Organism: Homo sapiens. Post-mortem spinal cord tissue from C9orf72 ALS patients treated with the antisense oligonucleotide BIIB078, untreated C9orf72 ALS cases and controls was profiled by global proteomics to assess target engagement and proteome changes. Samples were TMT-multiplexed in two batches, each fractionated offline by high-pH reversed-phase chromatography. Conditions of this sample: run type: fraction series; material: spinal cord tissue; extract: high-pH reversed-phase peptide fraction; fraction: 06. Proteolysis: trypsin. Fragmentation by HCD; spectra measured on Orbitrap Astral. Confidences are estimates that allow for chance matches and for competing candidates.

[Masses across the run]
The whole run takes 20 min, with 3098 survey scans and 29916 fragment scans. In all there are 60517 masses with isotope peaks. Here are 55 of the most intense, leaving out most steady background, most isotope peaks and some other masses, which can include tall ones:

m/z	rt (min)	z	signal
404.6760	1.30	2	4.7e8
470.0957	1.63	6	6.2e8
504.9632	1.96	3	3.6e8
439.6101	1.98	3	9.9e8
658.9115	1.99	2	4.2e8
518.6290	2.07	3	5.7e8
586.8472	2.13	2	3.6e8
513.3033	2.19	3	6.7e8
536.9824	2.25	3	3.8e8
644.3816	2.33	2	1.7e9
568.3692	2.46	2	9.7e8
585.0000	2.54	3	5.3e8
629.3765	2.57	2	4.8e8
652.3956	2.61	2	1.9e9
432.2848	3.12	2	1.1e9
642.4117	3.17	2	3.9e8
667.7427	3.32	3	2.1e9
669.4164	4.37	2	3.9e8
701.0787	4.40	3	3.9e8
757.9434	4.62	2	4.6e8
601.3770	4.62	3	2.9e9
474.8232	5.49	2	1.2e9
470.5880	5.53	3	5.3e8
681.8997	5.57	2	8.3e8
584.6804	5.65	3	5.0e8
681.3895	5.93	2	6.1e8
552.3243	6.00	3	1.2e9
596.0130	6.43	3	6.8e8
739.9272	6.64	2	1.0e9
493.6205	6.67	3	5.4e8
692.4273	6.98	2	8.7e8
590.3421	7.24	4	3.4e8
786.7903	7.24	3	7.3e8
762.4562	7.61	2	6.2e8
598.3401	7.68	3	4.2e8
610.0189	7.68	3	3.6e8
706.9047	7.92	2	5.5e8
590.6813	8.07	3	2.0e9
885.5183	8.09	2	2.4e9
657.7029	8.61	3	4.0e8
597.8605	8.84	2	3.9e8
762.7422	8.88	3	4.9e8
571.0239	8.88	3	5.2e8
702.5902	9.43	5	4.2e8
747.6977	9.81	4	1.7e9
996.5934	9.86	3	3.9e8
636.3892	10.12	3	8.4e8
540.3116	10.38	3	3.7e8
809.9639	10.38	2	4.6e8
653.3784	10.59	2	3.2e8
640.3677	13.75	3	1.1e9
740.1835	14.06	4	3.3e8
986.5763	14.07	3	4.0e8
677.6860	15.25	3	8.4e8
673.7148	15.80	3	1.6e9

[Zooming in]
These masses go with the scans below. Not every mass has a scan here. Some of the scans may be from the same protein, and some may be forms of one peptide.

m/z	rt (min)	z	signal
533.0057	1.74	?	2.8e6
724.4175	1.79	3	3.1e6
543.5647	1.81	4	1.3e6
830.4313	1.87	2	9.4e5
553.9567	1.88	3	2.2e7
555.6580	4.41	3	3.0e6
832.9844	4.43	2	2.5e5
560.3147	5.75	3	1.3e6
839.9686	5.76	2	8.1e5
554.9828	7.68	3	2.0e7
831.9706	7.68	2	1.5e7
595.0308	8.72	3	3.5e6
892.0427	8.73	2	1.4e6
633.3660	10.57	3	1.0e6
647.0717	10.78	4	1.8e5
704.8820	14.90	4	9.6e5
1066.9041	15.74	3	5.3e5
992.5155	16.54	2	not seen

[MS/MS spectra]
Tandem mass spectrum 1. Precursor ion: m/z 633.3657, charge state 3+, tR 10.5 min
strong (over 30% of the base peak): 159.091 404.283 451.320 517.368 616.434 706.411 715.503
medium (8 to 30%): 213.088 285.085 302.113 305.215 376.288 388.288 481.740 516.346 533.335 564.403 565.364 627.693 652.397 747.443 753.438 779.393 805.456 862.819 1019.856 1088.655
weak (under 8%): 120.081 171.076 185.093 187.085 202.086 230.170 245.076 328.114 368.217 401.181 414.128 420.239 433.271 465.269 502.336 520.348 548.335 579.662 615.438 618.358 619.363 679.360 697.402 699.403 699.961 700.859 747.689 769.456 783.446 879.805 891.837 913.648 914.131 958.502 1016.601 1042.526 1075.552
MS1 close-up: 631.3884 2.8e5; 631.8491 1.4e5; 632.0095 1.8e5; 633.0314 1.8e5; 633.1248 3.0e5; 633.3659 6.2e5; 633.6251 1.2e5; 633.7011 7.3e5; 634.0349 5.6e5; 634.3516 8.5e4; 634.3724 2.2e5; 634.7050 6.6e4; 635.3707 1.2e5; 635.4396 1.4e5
Peak labels: y1 (451.32), y2 (565.36), y3 (652.40), y4 (753.44), b1 (404.28), b2 (517.37), b3 (616.43), b4 (715.50), b6 (1016.60), y2-NH3 (548.34), y4-H2O++ (368.22), a1 (376.29), precursor-NH3+++ (627.69), int. DE (245.08), int. WD (302.11), int. VWD (401.18), imm(W) (159.09), whole tag (305.22)
First choice: (+304.21)-VLVVWDETSNK(+304.21) [very high, 99%]
Source protein: SH3 domain-binding protein 2 (SH3BP2, P78314)

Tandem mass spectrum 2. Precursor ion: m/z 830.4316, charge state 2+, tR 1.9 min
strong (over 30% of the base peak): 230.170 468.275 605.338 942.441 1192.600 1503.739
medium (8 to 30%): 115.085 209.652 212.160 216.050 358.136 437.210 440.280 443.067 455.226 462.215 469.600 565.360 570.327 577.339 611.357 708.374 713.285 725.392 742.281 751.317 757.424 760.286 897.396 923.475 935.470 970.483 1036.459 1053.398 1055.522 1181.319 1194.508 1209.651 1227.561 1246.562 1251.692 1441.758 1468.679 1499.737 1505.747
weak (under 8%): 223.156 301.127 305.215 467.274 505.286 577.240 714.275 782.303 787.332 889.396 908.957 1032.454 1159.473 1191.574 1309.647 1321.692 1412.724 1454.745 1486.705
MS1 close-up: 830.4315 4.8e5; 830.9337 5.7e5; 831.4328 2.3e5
Peak labels: y2 (611.36), y3 (725.39), y5 (942.44), y6 (1055.52), y7 (1192.60), b1 (468.28), b2 (605.34), b5 (935.47), y3-NH3 (708.37), b4-H2O (757.42), a1 (440.28), a2 (577.34), whole tag (305.22)
First choice: (+304.21)-YHLGC(+57.02)NC(+57.02)K(+304.21) [high, 95%]
Source protein: Metalloproteinase inhibitor 3 (TIMP3, P35625)

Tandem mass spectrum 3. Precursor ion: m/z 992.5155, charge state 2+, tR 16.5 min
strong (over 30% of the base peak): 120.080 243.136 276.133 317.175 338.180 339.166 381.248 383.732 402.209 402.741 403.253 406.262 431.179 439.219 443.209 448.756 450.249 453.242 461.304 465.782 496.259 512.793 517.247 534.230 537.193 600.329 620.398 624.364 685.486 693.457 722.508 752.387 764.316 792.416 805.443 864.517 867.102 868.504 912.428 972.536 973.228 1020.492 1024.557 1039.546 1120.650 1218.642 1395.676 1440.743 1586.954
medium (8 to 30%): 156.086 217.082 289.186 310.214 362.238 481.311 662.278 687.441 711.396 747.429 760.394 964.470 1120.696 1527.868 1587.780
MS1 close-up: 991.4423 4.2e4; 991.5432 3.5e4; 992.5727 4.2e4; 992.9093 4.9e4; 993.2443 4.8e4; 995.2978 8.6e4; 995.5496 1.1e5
Peak labels: no assignments
First choice: unidentified

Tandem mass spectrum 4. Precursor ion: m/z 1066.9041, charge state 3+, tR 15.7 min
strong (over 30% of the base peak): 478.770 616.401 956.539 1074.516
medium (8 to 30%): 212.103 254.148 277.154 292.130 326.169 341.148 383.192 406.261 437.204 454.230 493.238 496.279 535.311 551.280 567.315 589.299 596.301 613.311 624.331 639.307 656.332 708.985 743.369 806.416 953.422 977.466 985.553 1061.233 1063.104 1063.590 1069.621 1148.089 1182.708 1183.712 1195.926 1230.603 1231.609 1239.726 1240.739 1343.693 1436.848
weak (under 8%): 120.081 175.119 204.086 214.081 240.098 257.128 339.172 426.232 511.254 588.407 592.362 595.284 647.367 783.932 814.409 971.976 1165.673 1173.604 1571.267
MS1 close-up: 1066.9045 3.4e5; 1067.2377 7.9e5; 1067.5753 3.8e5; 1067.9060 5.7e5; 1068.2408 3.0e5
Peak labels: y1 (175.12), y6 (656.33), y7 (743.37), y8 (814.41), y9 (977.47), y10 (1074.52), y11 (1173.60), y12 (1230.60), y13 (1343.69), b1 (406.26), b3 (616.40), b6 (956.54), b7 (1069.62), b8 (1182.71), b9 (1239.73), y6-NH3 (639.31), y18-NH3++ (971.98), b8-NH3 (1165.67), a3 (588.41), precursor-NH3+++ (1061.23), int. PN (212.10), int. GPV (254.15), int. YL (277.15), int. QY (292.13), int. PVE (326.17), int. PNE (341.15), int. GPVE (383.19), int. LPNE (454.23), int. PLPNE (551.28), int. PNEIL (567.32), int. PNEILG (624.33), b8 iso1 (1183.71)
First choice: (+304.21)-TPLPNEILGPVEQYLGVPYASPPTGER [very high, 99%]
Source protein: Neuroligin-4, X-linked (NLGN4X, Q8N0W4)

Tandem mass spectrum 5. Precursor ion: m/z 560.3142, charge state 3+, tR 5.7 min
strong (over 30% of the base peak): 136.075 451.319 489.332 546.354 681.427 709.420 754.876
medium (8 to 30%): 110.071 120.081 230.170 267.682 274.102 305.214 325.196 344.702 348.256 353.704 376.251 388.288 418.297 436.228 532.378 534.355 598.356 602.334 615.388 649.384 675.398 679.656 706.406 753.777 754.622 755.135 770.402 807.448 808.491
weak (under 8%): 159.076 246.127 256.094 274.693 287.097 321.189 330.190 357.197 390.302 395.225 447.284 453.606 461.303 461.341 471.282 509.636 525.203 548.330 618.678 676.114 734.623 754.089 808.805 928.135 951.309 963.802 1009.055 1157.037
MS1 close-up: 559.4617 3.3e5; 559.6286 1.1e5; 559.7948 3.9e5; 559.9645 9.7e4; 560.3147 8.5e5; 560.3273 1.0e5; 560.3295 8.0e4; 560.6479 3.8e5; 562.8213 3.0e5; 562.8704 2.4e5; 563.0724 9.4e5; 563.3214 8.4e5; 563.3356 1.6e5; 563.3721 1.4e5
Peak labels: y1 (451.32), y2 (598.36), y3++ (357.20), y4 (770.40), y5++ (436.23), b1 (376.25), b2 (489.33), b3 (546.35), b4 (709.42), b5 (808.49), y2-CH4SO (534.36), y3-CH4SO (649.38), y3-CH4SO++ (325.20), y4-CH4SO (706.41), y5-CH4SO (807.45), a1 (348.26), a2 (461.34), a4 (681.43), int. TG (159.08), int. TGD-H2O (256.09), int. TGD (274.10), imm(Y) (136.08), whole tag (305.21)
First choice: (+304.21)-ALGYVTGDM(+15.99)K(+304.21) [very high, 99%]
Source protein: Urea transporter 1 (SLC14A1, Q13336)

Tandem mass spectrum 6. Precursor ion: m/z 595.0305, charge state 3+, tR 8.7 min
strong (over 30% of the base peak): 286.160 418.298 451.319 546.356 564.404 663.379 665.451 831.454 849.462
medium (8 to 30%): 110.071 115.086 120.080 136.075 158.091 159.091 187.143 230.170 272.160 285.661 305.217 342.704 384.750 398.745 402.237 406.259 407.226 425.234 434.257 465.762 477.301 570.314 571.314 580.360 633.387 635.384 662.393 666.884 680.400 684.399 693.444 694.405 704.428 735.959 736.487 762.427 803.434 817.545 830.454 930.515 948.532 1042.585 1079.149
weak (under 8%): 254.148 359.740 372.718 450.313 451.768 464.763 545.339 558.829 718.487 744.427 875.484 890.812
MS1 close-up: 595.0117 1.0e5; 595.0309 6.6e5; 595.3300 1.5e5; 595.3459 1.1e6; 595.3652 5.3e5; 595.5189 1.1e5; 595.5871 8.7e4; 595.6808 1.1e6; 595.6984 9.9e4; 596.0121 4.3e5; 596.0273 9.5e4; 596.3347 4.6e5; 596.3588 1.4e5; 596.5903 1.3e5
Peak labels: y1 (451.32), y2 (564.40), y3 (665.45), y4 (736.49), b1 (418.30), b2 (546.36), b4 (762.43), b5 (849.46), b6 (948.53), y4-H2O++ (359.74), y5-H2O (817.55), b4-H2O (744.43), b5-H2O (831.45), b6-H2O (930.52), int. VAT-H2O (254.15), int. VAT (272.16), whole tag (305.22)
First choice: (+304.21)-IQTDSVVATLK(+304.21) [very high, 99%]
Source protein: Porphobilinogen deaminase (HMBS, P08397)

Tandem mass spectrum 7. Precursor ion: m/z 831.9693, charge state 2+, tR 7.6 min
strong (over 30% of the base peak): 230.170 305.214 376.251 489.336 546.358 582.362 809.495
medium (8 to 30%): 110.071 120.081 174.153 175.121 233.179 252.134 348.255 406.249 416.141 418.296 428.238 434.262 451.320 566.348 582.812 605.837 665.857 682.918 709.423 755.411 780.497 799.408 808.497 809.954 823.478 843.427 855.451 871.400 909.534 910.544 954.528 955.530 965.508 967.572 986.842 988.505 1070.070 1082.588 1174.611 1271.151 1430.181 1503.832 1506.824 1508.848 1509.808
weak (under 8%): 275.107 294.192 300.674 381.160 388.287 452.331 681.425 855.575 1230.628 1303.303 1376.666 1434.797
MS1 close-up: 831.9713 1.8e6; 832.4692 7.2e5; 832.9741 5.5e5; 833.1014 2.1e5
Against scan 5, the neutral mass is about 16.00 Da lighter. Shared peaks include scan 5's b1, b2, b3, b4, b5 and y1. Shifted by that mass, divided by the ion's charge: that scan's y2 to 582.36, y5++ to 428.24.
Peak labels: y1 (451.32), y2 (582.36), y5 (855.45), y5++ (428.24), y6 (954.53), y8 (1174.61), b1 (376.25), b2 (489.34), b3 (546.36), b4 (709.42), b5 (808.50), b6 (909.53), a1 (348.26), a4 (681.43), a5 (780.50), whole tag (305.21)
First choice: (+304.21)-ALGYVTGDMK(+304.21) [very high, 99%]
Source protein: Urea transporter 1 (SLC14A1, Q13336)

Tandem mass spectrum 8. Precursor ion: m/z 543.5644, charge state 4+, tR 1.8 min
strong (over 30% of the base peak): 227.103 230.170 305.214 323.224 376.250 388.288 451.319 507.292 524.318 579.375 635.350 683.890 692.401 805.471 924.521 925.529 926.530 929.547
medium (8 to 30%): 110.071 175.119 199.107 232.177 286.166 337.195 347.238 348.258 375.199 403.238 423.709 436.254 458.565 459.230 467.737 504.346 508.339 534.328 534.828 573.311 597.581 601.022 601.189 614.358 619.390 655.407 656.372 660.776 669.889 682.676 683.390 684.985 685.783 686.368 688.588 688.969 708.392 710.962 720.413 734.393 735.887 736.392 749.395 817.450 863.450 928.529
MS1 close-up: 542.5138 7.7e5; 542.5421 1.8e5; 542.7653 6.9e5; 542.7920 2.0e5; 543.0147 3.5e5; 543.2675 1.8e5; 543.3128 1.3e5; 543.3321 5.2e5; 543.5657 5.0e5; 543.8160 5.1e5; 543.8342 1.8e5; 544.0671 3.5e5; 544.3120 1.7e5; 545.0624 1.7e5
Peak labels: y1 (451.32), y2 (579.38), y4 (805.47), y4++ (403.24), y5++ (619.39), b1 (376.25), b2 (507.29), b3 (635.35), b4 (749.40), b7++ (683.89), a1 (348.26), whole tag (305.21)
First choice: (+304.21)-AMQNNAK(+304.21)PEQK(+304.21) [very high, 99%]
Source protein: Proteasomal ubiquitin receptor ADRM1 (ADRM1, Q16186)

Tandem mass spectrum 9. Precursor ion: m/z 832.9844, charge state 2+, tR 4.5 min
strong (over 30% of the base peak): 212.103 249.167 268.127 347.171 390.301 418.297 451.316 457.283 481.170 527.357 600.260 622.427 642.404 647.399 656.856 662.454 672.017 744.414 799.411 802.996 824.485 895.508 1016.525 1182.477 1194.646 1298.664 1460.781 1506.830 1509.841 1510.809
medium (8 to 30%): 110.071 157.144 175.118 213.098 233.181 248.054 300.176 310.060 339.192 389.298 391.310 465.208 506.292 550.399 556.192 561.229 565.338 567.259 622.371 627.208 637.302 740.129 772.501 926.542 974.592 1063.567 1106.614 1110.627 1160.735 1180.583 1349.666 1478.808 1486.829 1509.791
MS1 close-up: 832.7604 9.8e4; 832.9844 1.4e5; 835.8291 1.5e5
Peak labels: y1 (451.32), y2 (550.40), y7 (1110.63), b1 (418.30), a1 (390.30), a2 (527.36), precursor-NH3++ (824.49), imm(H) (110.07)
First choice: (+304.21)-LHSLC(+57.02)EAVK(+304.21) [high, 95%]
Source protein: Arf-GAP with SH3 domain, ANK repeat and PH domain-containing protein 2 (ASAP2, O43150)

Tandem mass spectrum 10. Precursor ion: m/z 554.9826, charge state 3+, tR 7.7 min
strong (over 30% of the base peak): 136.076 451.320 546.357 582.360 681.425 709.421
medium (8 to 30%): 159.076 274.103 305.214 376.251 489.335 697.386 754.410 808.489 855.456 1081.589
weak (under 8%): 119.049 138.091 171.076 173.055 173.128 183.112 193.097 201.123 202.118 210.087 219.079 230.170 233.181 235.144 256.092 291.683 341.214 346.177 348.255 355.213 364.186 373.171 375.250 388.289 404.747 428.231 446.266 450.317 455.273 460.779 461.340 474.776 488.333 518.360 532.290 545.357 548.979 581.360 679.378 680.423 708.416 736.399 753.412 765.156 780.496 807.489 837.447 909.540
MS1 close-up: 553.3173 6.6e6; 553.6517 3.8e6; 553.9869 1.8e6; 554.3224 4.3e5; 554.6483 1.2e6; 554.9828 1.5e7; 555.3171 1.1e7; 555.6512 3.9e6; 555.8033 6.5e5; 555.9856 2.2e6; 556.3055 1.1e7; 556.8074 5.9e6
The same neutral mass as scan 7, at another charge and at about the same time. The peaks in common include that scan's b3, b4, b5, b6, y1, y2, y5 and y5++.
Peak labels: y1 (451.32), y2 (582.36), y2++ (291.68), y3 (697.39), y4 (754.41), y5 (855.46), y5++ (428.23), b1 (376.25), b2 (489.34), b3 (546.36), b4 (709.42), b5 (808.49), b6 (909.54), b8 (1081.59), y3-H2O (679.38), y4-H2O (736.40), y5-H2O (837.45), a1 (348.26), a2 (461.34), a3 (518.36), a4 (681.43), a5 (780.50), precursor-H2O+++ (548.98), int. TG (159.08), int. GD (173.06), int. VT-CO (173.13), int. VT-H2O (183.11), int. VT (201.12), int. TGD-H2O (256.09), int. TGD (274.10), int. YVT-H2O (346.18), int. YVT (364.19), int. VTGD (373.17), imm(Y) (136.08), whole tag (305.21)
First choice: (+304.21)-ALGYVTGDMK(+304.21) [very high, 99%]
Source protein: Urea transporter 1 (SLC14A1, Q13336)

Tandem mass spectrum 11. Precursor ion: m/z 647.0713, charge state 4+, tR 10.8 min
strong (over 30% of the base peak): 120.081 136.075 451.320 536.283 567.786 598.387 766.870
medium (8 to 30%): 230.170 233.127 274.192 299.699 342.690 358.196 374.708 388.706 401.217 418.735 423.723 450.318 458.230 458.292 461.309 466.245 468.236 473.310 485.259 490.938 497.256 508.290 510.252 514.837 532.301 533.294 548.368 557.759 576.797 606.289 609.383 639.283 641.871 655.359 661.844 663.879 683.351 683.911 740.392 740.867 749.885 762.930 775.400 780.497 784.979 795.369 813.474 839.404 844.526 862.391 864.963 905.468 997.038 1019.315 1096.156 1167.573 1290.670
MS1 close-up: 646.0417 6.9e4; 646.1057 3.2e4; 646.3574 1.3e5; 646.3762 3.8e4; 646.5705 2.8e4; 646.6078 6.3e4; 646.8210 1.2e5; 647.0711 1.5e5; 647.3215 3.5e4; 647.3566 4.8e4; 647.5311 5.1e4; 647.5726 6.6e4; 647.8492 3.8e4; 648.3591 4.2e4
Peak labels: y1 (451.32), y2 (598.39), y2++ (299.70), y5 (813.47), y7++ (532.30), b2 (536.28), b3 (683.35), b5-H2O (839.40), a2 (508.29), a3 (655.36), imm(F) (120.08), imm(Y) (136.08)
First choice: (+304.21)-C(+57.02)AFSSQEPYFSYSGAFK(+304.21) isolated at M+1 [high, 85%]; else another sequence or form [very low, 15%]
Source protein: Lactotransferrin (LTF, P02788)

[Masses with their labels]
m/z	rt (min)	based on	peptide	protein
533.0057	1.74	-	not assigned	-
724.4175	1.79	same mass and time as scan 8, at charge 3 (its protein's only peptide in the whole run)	(+304.21)-AMQNNAK(+304.21)PEQK(+304.21)	ADRM1 (rests on one peptide)
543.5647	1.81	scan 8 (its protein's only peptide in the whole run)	(+304.21)-AMQNNAK(+304.21)PEQK(+304.21)	ADRM1 (rests on one peptide)
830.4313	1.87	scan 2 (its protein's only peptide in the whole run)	(+304.21)-YHLGC(+57.02)NC(+57.02)K(+304.21)	TIMP3 (rests on one peptide)
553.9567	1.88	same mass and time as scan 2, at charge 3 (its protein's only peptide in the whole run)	(+304.21)-YHLGC(+57.02)NC(+57.02)K(+304.21)	TIMP3 (rests on one peptide)
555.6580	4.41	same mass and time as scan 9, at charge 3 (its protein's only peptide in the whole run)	(+304.21)-LHSLC(+57.02)EAVK(+304.21)	ASAP2 (rests on one peptide)
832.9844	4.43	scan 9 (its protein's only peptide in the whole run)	(+304.21)-LHSLC(+57.02)EAVK(+304.21)	ASAP2 (rests on one peptide)
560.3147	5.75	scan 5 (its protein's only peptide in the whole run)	(+304.21)-ALGYVTGDM(+15.99)K(+304.21)	SLC14A1 (rests on one peptide)
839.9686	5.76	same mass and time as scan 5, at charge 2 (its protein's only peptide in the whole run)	(+304.21)-ALGYVTGDM(+15.99)K(+304.21)	SLC14A1 (rests on one peptide)
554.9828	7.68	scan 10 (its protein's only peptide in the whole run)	(+304.21)-ALGYVTGDMK(+304.21)	SLC14A1 (rests on one peptide)
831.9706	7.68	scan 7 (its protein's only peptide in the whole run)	(+304.21)-ALGYVTGDMK(+304.21)	SLC14A1 (rests on one peptide)
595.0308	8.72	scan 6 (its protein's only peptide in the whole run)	(+304.21)-IQTDSVVATLK(+304.21)	HMBS (rests on one peptide)
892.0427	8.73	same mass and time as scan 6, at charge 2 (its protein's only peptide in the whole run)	(+304.21)-IQTDSVVATLK(+304.21)	HMBS (rests on one peptide)
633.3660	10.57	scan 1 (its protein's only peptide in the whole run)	(+304.21)-VLVVWDETSNK(+304.21)	SH3BP2 (rests on one peptide)
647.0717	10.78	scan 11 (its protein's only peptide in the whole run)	(+304.21)-C(+57.02)AFSSQEPYFSYSGAFK(+304.21) isolated at M+1	LTF (rests on one peptide)
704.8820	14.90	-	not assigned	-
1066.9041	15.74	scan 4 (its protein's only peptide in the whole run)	(+304.21)-TPLPNEILGPVEQYLGVPYASPPTGER	NLGN4X (rests on one peptide)
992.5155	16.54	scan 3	not assigned	-